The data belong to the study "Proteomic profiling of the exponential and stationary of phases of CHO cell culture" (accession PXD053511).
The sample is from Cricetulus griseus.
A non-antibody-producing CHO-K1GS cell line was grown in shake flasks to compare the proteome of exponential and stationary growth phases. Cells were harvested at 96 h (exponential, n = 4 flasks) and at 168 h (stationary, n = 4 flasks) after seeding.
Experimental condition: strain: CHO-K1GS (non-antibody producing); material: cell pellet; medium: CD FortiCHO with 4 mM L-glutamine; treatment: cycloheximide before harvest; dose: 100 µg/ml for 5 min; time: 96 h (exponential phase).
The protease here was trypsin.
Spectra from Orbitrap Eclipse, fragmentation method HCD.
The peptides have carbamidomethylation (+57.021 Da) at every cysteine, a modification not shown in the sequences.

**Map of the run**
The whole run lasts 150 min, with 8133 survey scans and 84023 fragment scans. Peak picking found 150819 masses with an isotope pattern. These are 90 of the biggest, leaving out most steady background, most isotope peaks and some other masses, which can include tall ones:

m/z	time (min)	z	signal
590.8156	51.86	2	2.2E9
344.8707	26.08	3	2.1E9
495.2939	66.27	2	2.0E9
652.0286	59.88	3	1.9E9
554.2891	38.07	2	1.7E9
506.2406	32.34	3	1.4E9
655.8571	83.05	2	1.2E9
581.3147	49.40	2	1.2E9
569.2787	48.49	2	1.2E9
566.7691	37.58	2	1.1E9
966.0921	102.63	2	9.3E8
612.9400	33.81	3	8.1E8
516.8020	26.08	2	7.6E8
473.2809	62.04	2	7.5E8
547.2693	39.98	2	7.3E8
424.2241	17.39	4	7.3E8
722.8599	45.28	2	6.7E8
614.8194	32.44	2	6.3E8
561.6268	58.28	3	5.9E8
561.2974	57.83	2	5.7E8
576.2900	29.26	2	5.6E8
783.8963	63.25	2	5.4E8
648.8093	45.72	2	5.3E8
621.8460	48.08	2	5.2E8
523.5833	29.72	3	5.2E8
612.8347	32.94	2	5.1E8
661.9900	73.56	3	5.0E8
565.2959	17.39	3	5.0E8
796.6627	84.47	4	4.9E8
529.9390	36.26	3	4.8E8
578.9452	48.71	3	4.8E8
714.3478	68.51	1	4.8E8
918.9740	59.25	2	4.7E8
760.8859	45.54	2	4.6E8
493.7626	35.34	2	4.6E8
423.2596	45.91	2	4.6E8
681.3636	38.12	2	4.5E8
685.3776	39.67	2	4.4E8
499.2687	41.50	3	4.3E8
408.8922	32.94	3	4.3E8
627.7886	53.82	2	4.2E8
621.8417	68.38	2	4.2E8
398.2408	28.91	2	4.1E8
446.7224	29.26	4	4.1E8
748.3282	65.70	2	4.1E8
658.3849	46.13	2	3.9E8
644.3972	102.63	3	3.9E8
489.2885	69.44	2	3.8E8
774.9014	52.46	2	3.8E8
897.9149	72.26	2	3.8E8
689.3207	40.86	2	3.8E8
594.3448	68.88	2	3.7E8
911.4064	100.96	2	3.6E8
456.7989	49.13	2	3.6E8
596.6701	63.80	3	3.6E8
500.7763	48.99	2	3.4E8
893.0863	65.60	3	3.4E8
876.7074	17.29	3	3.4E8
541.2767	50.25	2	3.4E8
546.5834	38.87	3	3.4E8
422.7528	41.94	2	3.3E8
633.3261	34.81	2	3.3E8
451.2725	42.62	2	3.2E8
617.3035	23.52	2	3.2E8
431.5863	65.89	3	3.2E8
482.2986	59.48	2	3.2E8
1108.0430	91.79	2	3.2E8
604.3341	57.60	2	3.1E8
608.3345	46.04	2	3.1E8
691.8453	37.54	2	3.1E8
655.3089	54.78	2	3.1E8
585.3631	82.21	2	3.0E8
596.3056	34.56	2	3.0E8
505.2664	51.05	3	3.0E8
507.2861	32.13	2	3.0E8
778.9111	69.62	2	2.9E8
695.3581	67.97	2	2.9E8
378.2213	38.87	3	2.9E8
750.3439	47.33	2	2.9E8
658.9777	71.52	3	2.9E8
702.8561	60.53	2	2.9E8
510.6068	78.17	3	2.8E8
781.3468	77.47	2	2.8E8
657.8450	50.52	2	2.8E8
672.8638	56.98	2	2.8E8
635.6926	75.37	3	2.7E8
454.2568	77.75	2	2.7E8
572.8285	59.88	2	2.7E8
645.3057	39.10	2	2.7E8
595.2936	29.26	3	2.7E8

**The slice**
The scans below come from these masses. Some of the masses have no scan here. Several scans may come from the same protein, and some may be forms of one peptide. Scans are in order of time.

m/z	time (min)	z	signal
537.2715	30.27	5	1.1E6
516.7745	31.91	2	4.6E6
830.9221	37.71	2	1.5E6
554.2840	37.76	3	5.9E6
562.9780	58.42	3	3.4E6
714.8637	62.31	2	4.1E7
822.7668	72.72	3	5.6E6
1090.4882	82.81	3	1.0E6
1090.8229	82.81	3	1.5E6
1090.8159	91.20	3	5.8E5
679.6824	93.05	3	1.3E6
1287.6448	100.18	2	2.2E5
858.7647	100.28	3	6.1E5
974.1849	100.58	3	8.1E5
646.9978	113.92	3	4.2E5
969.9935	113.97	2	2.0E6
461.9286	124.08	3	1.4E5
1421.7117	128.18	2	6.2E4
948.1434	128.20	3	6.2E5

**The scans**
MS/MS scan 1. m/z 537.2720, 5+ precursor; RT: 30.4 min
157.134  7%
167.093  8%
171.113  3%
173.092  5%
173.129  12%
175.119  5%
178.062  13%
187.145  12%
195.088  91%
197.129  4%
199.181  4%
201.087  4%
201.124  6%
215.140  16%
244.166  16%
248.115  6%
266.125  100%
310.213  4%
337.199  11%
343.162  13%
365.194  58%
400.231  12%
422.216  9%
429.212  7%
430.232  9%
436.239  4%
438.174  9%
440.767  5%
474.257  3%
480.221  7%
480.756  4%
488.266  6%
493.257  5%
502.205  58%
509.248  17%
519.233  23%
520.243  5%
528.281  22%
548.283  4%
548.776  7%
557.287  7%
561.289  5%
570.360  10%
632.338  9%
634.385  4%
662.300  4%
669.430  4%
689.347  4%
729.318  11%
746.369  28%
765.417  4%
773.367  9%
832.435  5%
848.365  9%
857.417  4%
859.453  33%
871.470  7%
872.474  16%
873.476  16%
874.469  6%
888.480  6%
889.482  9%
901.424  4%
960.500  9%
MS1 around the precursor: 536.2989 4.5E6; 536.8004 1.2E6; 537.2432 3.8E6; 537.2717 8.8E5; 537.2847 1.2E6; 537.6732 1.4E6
Suggested sequence: IEPHHTAVLGEGDNVQVENKDPQR (tentative, 60%)
Protein: Pirin (Pir, A0A061HUL9), if the peptide is right
Fragment assignments:
528.281  b10^2
215.140  a2
400.231  y3
548.776  y9-17^2
557.287  y9^2
493.257  y8^2
175.119  y1
548.283  y9-18^2

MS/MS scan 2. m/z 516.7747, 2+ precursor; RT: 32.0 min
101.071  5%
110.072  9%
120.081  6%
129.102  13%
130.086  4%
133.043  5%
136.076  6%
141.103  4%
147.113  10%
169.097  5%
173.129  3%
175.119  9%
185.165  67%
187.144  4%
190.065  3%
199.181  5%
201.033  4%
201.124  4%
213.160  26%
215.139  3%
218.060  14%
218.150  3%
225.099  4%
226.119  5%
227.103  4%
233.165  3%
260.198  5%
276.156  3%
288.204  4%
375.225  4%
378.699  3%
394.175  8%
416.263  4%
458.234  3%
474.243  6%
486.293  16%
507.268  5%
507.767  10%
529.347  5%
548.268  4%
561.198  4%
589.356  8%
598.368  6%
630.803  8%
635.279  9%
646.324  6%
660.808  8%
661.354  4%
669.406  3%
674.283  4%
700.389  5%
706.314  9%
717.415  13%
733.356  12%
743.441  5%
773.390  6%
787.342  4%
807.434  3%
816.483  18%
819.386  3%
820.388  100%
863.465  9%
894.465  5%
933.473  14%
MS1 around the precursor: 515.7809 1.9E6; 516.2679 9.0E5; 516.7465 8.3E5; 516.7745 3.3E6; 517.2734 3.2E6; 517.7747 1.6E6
Suggested sequence: VLSSCPEIK (firm, 99%)
Protein: Pyridoxal phosphate homeostasis protein (PROSC, A0A8C2MKE9)
Fragment assignments:
820.388  y7
185.165  a2
213.160  b2
486.293  y4
933.473  y8
129.102  y1-18
733.356  y6
147.113  y1
507.767  parent-18^2
646.324  y5
133.043  C(cam) immonium
260.198  y2
201.124  int(LS)
130.086  y1-17
227.103  int(PE)
458.234  y8-18^2
173.129  int(LS-28)
Apparently also in the isolation window: GCVQTLVEK, charge 2, m/z 517.27; its peaks: b2 218.060, y2 276.156, y3 375.225, y5 589.356, y6 717.415, y7 816.483

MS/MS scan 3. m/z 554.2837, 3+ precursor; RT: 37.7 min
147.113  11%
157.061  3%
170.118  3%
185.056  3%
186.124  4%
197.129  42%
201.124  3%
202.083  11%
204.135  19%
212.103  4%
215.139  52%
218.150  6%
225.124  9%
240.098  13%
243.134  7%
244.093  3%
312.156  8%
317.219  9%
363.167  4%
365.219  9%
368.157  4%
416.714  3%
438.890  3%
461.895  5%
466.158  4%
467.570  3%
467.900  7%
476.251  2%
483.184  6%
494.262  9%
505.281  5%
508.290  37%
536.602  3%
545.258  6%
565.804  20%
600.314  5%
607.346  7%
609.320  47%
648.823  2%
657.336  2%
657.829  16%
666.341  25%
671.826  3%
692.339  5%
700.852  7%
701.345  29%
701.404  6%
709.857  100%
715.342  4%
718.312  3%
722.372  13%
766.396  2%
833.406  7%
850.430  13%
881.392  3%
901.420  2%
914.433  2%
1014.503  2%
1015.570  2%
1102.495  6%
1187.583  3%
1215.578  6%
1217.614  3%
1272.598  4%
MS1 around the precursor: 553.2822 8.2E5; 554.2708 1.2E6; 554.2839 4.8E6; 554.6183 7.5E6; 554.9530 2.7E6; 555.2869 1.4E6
Suggested sequence: EISNSDGTRPVGMLGK (firm, 99%)
Protein: Pre-mRNA-splicing factor RBM22 (Rbm22, A0A8C2MDD4)
Fragment assignments:
709.857  y14^2
215.139  a2
609.320  y12^2
197.129  int(PV)
508.290  y10^2
701.345  y14-17^2
666.341  y13^2
565.804  y11^2
204.135  y2
657.829  y13-17^2
147.113  y1
202.083  int(SN)
225.124  b2-18
317.219  y3
312.156  b3-18
700.852  y14-18^2
243.134  b2
701.404  y7
505.281  y5
600.314  y12-18^2
186.124  y2-18
201.124  int(IS)
1015.570  y10
657.336  y13-18^2
766.396  y15^2

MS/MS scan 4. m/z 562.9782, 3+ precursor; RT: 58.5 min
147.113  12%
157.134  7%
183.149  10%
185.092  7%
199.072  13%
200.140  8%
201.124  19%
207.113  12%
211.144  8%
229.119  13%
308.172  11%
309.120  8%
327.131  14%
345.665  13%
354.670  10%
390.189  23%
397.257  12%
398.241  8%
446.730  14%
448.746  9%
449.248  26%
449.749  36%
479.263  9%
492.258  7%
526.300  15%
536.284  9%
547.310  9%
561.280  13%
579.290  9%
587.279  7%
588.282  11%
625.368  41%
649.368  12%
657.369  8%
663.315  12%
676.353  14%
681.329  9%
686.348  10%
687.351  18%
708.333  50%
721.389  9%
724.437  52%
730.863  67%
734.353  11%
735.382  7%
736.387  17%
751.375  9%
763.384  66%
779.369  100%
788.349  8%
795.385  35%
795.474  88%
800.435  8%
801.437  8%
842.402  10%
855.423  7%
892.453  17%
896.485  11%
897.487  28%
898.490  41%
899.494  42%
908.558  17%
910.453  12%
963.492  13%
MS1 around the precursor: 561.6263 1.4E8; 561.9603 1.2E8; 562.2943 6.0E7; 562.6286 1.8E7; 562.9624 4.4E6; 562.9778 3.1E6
Suggested sequence: HGLPSSEAIAVVEHIK (firm, 99%)
Protein: Pyridoxal phosphate homeostasis protein (PROSC, A0A8C2MKE9)
Fragment assignments:
779.369  b8
795.474  y7
724.437  y6
708.333  b7
625.368  y5
390.189  b8^2
201.124  int(VE-28)
908.558  y8
892.453  b9
526.300  y4
446.730  b9^2
345.665  b7-18^2
963.492  b10
561.280  b6-18
229.119  int(VE)
397.257  y3
147.113  y1
308.172  b3
183.149  int(LP-28)
354.670  b7^2
751.375  a8
579.290  b6
479.263  int(VEHI)
211.144  int(LP)
398.241  y7^2
185.092  int(PS)
492.258  b5

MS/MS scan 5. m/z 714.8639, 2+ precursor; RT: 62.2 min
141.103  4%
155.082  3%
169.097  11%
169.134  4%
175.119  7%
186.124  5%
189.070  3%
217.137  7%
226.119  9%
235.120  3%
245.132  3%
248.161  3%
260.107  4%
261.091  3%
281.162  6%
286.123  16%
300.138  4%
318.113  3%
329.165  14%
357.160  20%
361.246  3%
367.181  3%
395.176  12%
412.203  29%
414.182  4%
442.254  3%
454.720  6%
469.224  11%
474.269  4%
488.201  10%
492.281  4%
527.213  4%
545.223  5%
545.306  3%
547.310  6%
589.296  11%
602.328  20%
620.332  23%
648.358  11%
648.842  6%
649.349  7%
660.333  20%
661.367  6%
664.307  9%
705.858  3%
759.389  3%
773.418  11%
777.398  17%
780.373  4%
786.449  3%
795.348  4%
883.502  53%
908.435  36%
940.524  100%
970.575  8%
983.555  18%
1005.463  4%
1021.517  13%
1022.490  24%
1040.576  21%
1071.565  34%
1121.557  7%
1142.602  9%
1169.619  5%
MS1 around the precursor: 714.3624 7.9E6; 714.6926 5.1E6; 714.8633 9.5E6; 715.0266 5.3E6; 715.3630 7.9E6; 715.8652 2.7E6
Suggested sequence: AGMEGPLLAGEVER (good, 90%)
Protein: Protein SON isoform X2 (Son, A0A9J7JPR0)
Fragment assignments:
1040.576  y10
660.333  y6
983.555  y9
773.418  y7
589.296  y5
175.119  y1
1169.619  y11
492.281  y9^2
260.107  b3
705.858  parent-18^2
Apparently also in the isolation window: MGPAMGPALGAGIER, charge 2, m/z 714.36; its peaks: b2 189.070, b3 286.123, b4 357.160, y4 474.269, b5 488.201, b6 545.223, y5 545.306, y6 602.328, y8 786.449, y9 883.502, y10 940.524, y11 1071.565, y12 1142.602

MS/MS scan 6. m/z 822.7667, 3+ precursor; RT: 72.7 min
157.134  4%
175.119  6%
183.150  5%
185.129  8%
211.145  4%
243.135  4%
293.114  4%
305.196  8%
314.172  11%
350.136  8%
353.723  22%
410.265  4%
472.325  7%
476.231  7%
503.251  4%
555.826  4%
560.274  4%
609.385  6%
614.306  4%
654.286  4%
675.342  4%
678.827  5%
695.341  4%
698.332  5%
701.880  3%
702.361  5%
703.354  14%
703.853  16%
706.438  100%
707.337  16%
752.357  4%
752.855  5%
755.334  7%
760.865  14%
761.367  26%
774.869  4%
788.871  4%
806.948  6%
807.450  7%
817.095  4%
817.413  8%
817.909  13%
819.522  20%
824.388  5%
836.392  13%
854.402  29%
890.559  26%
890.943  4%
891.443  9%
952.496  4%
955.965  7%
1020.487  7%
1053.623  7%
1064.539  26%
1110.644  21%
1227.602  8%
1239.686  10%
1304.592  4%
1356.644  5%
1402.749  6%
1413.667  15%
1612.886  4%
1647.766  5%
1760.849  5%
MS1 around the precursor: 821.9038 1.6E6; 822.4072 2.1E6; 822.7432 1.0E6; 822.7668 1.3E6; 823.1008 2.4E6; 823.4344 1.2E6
Suggested sequence: not identified

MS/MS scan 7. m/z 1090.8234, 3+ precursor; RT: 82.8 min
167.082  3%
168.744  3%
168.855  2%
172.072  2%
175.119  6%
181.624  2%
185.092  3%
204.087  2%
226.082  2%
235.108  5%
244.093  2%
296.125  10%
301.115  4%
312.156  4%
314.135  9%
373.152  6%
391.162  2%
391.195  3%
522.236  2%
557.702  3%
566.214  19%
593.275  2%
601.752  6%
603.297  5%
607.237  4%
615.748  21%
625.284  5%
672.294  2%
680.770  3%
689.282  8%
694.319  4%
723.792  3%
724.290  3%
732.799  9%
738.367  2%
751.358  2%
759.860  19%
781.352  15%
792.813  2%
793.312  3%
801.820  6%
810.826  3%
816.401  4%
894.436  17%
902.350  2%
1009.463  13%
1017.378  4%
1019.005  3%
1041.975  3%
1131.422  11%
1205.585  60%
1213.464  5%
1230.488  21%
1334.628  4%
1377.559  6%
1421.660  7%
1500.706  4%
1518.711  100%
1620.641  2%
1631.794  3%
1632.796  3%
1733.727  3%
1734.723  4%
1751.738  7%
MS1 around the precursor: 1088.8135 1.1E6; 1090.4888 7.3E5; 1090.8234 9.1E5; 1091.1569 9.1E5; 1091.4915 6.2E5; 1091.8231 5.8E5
Suggested sequence: NGEENKDDDNVFSSSLPSEPVDISTAMSER selected as M+1 (firm, 99%)
Protein: Protein SON isoform X2 (Son, A0A9J7JPR0)
Fragment assignments:
1518.711  y14
1205.585  y11
1230.488  b11
615.748  b11^2
759.860  y14^2
566.214  b10^2
894.436  y8
781.352  y7
1009.463  y9
1131.422  b10
296.125  int(PSE-18)
314.135  int(PSE)
732.799  b13^2
689.282  b12^2
1751.738  b16
1421.660  y13
175.119  y1
1377.559  b12
603.297  y11^2
625.284  int(PSEPVD)
235.108  int(FS)
1213.464  b11-17
1017.378  b9
1334.628  y12
1734.723  b16-17
301.115  b3
1500.706  y14-18
816.401  y15^2
607.237  b11-17^2
312.156  int(PVD)
694.319  y6
724.290  b13-17^2
810.826  b15-18^2
167.082  int(PS-18)
185.092  int(PS)
1733.727  b16-18
391.195  y3
1632.796  y15 13C
557.702  b10-17^2
723.792  b13-18^2
1631.794  y15
680.770  b12-17^2
391.162  int(STAM)
522.236  y4
1620.641  b15-18
244.093  int(EN)
172.072  b2
672.294  b6
593.275  y5
902.350  b8
226.082  int(EN-18)

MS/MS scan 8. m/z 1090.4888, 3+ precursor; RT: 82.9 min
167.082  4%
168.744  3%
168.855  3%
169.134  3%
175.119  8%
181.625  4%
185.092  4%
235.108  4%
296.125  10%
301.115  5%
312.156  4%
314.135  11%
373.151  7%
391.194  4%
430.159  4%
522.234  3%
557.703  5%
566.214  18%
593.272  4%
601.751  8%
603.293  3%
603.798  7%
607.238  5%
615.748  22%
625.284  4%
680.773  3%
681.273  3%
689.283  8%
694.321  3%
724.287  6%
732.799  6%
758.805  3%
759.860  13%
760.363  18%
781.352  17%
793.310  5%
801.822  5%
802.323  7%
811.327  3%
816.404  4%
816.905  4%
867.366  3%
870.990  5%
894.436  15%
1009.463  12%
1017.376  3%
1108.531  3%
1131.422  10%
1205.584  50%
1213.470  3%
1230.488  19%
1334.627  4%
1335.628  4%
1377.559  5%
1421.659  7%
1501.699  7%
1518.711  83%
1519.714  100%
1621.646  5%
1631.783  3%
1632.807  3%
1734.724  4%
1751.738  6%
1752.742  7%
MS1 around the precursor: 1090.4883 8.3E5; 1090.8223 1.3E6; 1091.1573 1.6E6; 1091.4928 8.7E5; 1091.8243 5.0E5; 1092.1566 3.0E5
Suggested sequence: NGEENKDDDNVFSSSLPSEPVDISTAMSER (firm, 99%)
Protein: Protein SON isoform X2 (Son, A0A9J7JPR0)
Fragment assignments:
1519.714  y14 13C
1518.711  y14
1205.584  y11
615.748  b11^2
1230.488  b11
566.214  b10^2
760.363  y14^2 13C
781.352  y7
894.436  y8
759.860  y14^2
1009.463  y9
314.135  int(PSE)
1131.422  b10
296.125  int(PSE-18)
175.119  y1
689.283  b12^2
1421.659  y13
1501.699  y14-17
1752.742  b16 13C
732.799  b13^2
724.287  b13-17^2
1751.738  b16
607.238  b11-17^2
301.115  b3
1377.559  b12
557.703  b10-17^2
1335.628  y12 13C
185.092  int(PS)
235.108  int(FS)
816.905  y15^2 13C
391.194  y3
593.272  y5
312.156  int(PVD)
167.082  int(PS-18)
1334.627  y12
1734.724  b16-17
625.284  int(PSEPVD)
816.404  y15^2
430.159  b4
681.273  b12-17^2 13C
1213.470  b11-17
1017.376  b9
1631.783  y15
694.321  y6
522.234  y4
680.773  b12-17^2
1108.531  y10
867.366  b16-18^2
603.293  y11^2

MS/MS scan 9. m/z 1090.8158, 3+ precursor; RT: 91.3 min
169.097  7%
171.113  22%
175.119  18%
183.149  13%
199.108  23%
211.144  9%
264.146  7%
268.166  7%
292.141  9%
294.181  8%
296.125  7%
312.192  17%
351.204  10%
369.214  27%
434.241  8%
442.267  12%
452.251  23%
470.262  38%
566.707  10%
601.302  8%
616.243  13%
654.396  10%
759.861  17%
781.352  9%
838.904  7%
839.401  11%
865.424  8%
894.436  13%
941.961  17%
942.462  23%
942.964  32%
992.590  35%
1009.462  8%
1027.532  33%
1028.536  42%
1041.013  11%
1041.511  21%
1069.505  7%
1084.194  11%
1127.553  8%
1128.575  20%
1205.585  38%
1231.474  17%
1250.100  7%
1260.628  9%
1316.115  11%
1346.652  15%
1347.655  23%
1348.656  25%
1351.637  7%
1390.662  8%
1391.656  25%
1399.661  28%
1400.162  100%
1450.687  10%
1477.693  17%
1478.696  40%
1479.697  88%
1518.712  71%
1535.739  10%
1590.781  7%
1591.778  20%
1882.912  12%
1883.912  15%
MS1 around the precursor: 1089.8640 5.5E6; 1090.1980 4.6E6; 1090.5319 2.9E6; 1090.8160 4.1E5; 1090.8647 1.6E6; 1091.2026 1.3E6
Suggested sequence: N(+0.98)GEENKDDDNVFSSSLPSEPVDISTAMSER (tentative, 45%); or NGEEN(+0.98)KDDDNVFSSSLPSEPVDISTAMSER (speculative, 20%); or NGEENKDDDN(+0.98)VFSSSLPSEPVDISTAMSER (speculative, 10%)
Protein: Protein SON isoform X2 (Son, A0A9J7JPR0), if the peptide is right
Fragment assignments, taking the likeliest candidate:
1518.712  y14
1205.585  y11
175.119  y1
1231.474  b11
759.861  y14^2
894.436  y8
616.243  b11^2
566.707  b10^2
781.352  y7
1009.462  y9

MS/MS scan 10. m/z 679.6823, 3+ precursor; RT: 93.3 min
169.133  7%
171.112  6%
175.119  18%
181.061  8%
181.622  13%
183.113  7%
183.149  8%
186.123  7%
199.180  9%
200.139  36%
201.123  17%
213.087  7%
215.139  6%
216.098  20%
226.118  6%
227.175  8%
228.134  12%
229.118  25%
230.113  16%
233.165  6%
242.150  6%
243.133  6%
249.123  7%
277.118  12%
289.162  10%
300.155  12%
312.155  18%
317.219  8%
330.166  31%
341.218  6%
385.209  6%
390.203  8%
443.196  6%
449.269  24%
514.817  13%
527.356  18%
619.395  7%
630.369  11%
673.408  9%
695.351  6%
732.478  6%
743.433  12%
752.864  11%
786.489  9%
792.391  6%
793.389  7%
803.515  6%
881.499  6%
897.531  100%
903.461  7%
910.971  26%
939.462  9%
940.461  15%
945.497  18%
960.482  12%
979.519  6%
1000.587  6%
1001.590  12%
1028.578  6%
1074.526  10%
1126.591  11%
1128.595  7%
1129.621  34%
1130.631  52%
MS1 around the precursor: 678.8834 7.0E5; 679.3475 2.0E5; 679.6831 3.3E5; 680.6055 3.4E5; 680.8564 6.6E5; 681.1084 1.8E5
Suggested sequence: no reliable match

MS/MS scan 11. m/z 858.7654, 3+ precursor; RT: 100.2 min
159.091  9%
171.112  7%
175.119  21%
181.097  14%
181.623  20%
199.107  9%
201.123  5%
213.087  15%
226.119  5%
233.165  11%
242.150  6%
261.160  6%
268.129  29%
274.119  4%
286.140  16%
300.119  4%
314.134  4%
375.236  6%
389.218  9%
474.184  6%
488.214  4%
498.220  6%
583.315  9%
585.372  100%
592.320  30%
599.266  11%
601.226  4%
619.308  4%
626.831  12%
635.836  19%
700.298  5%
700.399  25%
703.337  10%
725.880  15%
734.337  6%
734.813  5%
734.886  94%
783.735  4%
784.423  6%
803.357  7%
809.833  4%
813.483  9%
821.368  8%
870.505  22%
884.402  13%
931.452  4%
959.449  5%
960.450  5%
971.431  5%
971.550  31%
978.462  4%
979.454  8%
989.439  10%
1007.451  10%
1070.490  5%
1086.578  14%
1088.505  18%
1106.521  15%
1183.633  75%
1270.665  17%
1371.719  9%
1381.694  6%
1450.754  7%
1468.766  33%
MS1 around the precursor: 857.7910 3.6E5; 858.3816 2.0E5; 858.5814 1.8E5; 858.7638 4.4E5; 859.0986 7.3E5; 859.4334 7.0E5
Suggested sequence: FLQTEDSWVPTSPDTGLDPLTVR (firm, 99%)
Protein: Ribonuclease P protein subunit p25-like protein (Rpp25l, A0A9J7GPW1)
Fragment assignments:
585.372  y5
734.886  y14^2
1183.633  y11
1468.766  y14
971.550  y9
592.320  y11^2
268.129  int(PTS-18)
700.399  y6
870.505  y8
175.119  y1
635.836  y12^2
1088.505  b9-18
1270.665  y12
286.140  int(PTS)
213.087  int(PD)
725.880  y14-18^2
1106.521  b9
181.097  int(PT-18)
1086.578  y10
626.831  y12-18^2
599.266  int(PTSPDT)
233.165  a2
989.439  b8-18
1007.451  b8
389.218  b3
159.091  W immonium
813.483  y7
583.315  y11-18^2
199.107  int(PT)
1371.719  y13
821.368  b7
979.454  a8
1450.754  y14-18
803.357  b7-18
171.112  int(GL)
498.220  int(PTSPD)
734.337  b6
375.236  y3
784.423  y15^2
261.160  b2
242.150  int(LQ)
474.184  int(QTED)
201.123  int(TV)
314.134  int(PDT)
300.119  int(SPD)
274.119  int(SW)
488.214  int(DSWV)
619.308  b5

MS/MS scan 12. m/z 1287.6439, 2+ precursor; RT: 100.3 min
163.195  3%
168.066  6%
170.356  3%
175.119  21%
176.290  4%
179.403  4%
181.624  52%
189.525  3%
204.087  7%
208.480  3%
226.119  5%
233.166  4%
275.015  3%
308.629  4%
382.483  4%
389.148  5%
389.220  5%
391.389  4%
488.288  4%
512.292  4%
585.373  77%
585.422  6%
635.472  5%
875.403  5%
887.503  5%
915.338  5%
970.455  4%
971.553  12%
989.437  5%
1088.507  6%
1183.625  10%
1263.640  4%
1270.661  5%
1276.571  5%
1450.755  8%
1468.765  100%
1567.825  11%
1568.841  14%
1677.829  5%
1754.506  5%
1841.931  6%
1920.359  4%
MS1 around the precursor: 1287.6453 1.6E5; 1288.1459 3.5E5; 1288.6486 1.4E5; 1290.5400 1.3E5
The same neutral mass as scan 11, in a different charge state and at about the same time. Shared peaks include scan 11's b3, y1, y5, y9, y11, y12 and y14.
Suggested sequence: FLQTEDSWVPTSPDTGLDPLTVR (good, 90%)
Protein: Ribonuclease P protein subunit p25-like protein (Rpp25l, A0A9J7GPW1)
Fragment assignments:
1468.765  y14
585.373  y5
175.119  y1
1568.841  y15 13C
971.553  y9
1567.825  y15
1183.625  y11
1450.755  y14-18
1088.507  b9-18
1270.661  y12
389.220  b3
389.148  int(DSW)
989.437  b8-18
233.166  a2

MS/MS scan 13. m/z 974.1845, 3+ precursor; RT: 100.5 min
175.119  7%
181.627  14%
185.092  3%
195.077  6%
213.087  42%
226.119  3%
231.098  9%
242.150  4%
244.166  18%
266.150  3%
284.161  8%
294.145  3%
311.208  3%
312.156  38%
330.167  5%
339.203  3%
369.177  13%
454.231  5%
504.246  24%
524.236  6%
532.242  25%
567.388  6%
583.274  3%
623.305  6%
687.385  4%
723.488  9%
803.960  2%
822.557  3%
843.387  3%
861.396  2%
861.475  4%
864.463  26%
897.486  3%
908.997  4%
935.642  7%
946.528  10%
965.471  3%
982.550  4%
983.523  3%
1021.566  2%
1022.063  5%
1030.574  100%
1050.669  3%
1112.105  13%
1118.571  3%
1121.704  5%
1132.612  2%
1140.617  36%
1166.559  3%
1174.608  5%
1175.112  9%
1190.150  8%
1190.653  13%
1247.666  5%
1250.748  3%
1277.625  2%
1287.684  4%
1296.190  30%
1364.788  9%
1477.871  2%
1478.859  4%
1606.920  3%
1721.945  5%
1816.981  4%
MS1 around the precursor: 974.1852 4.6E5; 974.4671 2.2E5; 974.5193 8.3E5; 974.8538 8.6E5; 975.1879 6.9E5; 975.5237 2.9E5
Suggested sequence: ETVPDVGYPAGIDEINEADLVRPLLPK (firm, 99%)
Protein: Protein SON isoform X2 (Son, A0A9J7JPR0)
Fragment assignments:
1030.574  y19^2
213.087  b2-18
312.156  b3-18
1140.617  y21^2
1296.190  y24^2
864.463  y24^3
532.242  int(PDVGY)
244.166  y2
369.177  int(PDVG)
1190.653  y22^2 13C
1112.105  y20^2
946.528  y17^2
1364.788  y12
231.098  b2
723.488  y6
1190.150  y22^2
935.642  y8
524.236  b5-18
567.388  y5
623.305  b6-18
1721.945  y15
1121.704  y10
1022.063  y19-17^2
1247.666  y23^2
454.231  int(PAGID)
330.167  b3
242.150  int(AGI)
1287.684  y24-17^2
861.475  y15^2
1606.920  y14
1050.669  y9
897.486  y25^3
583.274  int(PAGIDE)
822.557  y7
226.119  int(PAG)
843.387  b8-18
339.203  int(PAGI)
1250.748  y11
861.396  b8
1021.566  y19-18^2
1477.871  y13
803.960  y14^2

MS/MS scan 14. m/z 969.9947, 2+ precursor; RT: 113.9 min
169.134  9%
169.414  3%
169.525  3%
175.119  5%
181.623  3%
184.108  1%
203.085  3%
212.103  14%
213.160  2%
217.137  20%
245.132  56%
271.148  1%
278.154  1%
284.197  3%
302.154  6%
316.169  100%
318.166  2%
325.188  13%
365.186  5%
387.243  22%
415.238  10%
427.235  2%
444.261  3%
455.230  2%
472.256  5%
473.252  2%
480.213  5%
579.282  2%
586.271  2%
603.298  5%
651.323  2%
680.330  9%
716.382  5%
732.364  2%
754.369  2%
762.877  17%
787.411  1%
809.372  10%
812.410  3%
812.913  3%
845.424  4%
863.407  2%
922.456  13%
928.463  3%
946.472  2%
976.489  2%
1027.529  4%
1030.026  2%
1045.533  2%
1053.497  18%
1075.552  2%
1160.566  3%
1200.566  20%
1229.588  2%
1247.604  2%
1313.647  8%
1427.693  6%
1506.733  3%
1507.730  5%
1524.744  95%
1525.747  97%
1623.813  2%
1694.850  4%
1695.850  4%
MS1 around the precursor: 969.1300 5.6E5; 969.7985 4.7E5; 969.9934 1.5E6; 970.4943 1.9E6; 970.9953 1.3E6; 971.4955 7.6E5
Suggested sequence: LMAVPNLFMLETVDSMK (firm, 99%)
Protein: Pyridoxal phosphate homeostasis protein (PROSC, A0A8C2MKE9)
Fragment assignments:
316.169  b3
1525.747  y13 13C
1524.744  y13
245.132  b2
387.243  a4
217.137  a2
1200.566  y10
1053.497  y9
762.877  y13^2
212.103  int(PN)
325.188  int(PNL)
922.456  y8
809.372  y7
415.238  b4
680.330  y6
1313.647  y11
302.154  int(MAV)
1427.693  y12
472.256  int(PNLF)
716.382  int(PNLFML)
1507.730  y13-17
365.186  y3
603.298  int(PNLFM)
480.213  y4
1695.850  y15 13C
1694.850  y15
812.913  y14^2 13C
1506.733  y13-18
203.085  int(MA)
812.410  y14^2
579.282  y5
1623.813  y14
754.369  y13-17^2
184.108  int(PN-28)
278.154  y2

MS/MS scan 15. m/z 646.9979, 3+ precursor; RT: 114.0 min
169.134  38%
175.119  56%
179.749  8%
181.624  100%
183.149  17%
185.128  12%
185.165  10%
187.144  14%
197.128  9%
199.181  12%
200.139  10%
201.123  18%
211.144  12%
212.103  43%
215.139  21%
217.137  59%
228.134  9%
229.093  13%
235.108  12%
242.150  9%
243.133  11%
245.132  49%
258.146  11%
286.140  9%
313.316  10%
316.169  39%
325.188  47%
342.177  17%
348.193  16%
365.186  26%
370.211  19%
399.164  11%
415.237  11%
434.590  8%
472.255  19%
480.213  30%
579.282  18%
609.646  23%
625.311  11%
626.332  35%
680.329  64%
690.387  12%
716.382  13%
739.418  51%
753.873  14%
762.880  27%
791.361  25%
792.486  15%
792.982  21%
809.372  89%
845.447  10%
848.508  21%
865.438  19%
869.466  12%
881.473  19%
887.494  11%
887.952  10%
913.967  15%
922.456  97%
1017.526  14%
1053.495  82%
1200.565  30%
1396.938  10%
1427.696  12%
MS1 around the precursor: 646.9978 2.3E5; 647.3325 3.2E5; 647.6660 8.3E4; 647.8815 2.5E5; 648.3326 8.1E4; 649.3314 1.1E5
Same neutral mass as scan 14, in a different charge state and at about the same time. Recurring here: scan 14's y5, y6, y7, y8, y9, y10, y12 and y13^2.
Suggested sequence: LMAVPNLFMLETVDSMK (firm, 99%)
Protein: Pyridoxal phosphate homeostasis protein (PROSC, A0A8C2MKE9)
Fragment assignments:
922.456  y8
809.372  y7
1053.495  y9
680.329  y6
217.137  a2
739.418  b7
245.132  b2
325.188  int(PNL)
212.103  int(PN)
316.169  b3
169.134  int(VP-28)
626.332  b6
480.213  y4
1200.565  y10
762.880  y13^2
365.186  y3
791.361  y7-18
215.139  int(LE-28)
472.255  int(PNLF)
201.123  int(TV)
579.282  y5
753.873  y13-18^2
1017.526  b9
716.382  int(PNLFML)
869.466  b8-17
1427.696  y12
243.133  int(LE)
415.237  b4
200.139  int(NL-28)
197.128  int(VP)
228.134  int(NL)

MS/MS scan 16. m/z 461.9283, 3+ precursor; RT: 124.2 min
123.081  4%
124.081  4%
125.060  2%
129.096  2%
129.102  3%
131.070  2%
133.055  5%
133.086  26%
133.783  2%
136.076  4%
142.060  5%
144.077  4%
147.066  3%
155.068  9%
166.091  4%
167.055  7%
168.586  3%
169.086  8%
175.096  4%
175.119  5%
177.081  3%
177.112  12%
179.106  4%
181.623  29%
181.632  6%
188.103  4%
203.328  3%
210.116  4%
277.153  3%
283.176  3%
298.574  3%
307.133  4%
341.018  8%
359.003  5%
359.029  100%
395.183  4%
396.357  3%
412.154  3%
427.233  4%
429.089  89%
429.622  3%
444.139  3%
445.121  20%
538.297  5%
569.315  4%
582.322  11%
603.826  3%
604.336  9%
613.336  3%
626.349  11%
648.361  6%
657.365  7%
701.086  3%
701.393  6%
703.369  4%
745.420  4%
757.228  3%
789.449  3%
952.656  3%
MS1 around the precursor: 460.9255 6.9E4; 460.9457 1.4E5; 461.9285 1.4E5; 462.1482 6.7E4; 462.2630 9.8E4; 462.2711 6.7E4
Suggested sequence: unknown

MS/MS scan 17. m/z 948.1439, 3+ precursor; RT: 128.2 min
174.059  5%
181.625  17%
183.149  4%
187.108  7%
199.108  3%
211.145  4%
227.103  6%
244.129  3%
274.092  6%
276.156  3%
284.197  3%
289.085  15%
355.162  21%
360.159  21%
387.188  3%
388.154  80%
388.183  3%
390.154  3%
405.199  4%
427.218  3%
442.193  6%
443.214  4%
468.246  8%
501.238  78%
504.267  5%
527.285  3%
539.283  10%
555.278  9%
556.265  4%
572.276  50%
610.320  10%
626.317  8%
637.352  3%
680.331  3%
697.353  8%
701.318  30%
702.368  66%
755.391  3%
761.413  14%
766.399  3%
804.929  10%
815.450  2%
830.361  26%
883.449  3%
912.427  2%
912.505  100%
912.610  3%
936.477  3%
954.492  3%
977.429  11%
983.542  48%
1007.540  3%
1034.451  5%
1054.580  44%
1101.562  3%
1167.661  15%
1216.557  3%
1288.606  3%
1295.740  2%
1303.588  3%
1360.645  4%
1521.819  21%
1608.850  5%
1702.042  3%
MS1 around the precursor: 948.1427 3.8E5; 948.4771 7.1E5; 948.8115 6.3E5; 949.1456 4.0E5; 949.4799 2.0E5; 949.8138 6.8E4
Suggested sequence: (+42.01)-MDVLAEEFGSLSPEQLAAPIPTVEEK (firm, 99%)
Protein: DNA-directed RNA polymerase subunit beta (Polr3b, G3HNW4)
Fragment assignments:
912.505  y8
388.154  b3
501.238  b4
702.368  y6
572.276  b5
983.542  y9
1054.580  y10
701.318  b6
830.361  b7
360.159  a3
1521.819  y14
355.162  int(PEQ)
1167.661  y11
289.085  b2
761.413  y14^2
977.429  b8
804.929  y15^2
539.283  int(PEQLA)
610.320  int(PEQLAA)
468.246  int(PEQL)
442.193  int(SPEQ)
227.103  int(PE)
1608.850  y15
504.267  y4
1034.451  b9
174.059  b1
443.214  int(LAEE)
405.199  y3
556.265  int(PTVEE)
183.149  int(PI-28)
211.145  int(PI)
387.188  y3-18
276.156  y2
427.218  int(LSPE)
637.352  int(PIPTVE)
1216.557  b11-18
1303.588  b12-18
199.108  int(PT)
284.197  int(VLA)
815.450  y7

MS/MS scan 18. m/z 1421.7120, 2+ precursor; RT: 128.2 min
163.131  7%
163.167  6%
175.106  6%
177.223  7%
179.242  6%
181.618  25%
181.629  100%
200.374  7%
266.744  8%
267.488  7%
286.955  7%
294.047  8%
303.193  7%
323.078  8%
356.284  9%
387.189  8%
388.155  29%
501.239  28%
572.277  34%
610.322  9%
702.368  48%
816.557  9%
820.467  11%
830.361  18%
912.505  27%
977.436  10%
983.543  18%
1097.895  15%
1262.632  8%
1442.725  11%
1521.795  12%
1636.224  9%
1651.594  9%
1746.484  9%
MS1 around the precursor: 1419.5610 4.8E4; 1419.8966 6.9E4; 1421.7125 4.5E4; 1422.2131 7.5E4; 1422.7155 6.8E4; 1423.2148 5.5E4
The same neutral mass as scan 17, in a different charge state and at about the same time. The peaks in common include scan 17's b3, b4, b5, b7, b8, y6, y8 and y9.
Suggested sequence: (+42.01)-MDVLAEEFGSLSPEQLAAPIPTVEEK (good, 90%)
Protein: DNA-directed RNA polymerase subunit beta (Polr3b, G3HNW4)
Fragment assignments:
702.368  y6
572.277  b5
388.155  b3
501.239  b4
912.505  y8
830.361  b7
983.543  y9
977.436  b8
610.322  int(PEQLAA)
387.189  y3-18

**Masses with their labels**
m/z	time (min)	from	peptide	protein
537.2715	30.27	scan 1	IEPHHTAVLGEGDNVQVENKDPQR (uncertain)	Pir, if the peptide is right
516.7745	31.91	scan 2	VLSSCPEIK	PROSC
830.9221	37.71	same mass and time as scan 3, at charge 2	EISNSDGTRPVGMLGK	Rbm22
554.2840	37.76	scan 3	EISNSDGTRPVGMLGK	Rbm22
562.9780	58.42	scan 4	HGLPSSEAIAVVEHIK	PROSC
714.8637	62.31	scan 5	AGMEGPLLAGEVER	Son
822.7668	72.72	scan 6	unlabelled	-
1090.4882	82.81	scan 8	NGEENKDDDNVFSSSLPSEPVDISTAMSER	Son
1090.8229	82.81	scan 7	NGEENKDDDNVFSSSLPSEPVDISTAMSER selected as M+1	Son
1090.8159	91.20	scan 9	N(+0.98)GEENKDDDNVFSSSLPSEPVDISTAMSER (only a guess)	Son, if the peptide is right
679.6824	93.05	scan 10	unlabelled	-
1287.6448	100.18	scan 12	FLQTEDSWVPTSPDTGLDPLTVR	Rpp25l
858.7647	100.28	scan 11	FLQTEDSWVPTSPDTGLDPLTVR	Rpp25l
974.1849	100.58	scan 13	ETVPDVGYPAGIDEINEADLVRPLLPK	Son
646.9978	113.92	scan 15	LMAVPNLFMLETVDSMK	PROSC
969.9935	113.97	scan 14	LMAVPNLFMLETVDSMK	PROSC
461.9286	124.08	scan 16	unlabelled	-
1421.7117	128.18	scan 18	(+42.01)-MDVLAEEFGSLSPEQLAAPIPTVEEK	Polr3b
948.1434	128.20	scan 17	(+42.01)-MDVLAEEFGSLSPEQLAAPIPTVEEK	Polr3b

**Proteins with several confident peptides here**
- Scans 2, 4, 14 and 15: 3 peptides of Pyridoxal phosphate homeostasis protein (PROSC, A0A8C2MKE9). These scans cover residues 113-121, 136-152 and 185-200 of its 306 residues.
- Scans 5, 7, 8 and 13: 3 peptides of Protein SON isoform X2 (Son, A0A9J7JPR0). These scans cover residues 1735-1761, 1771-1784 and 2222-2251 of its 2480 residues. Scan 9 may belong here too.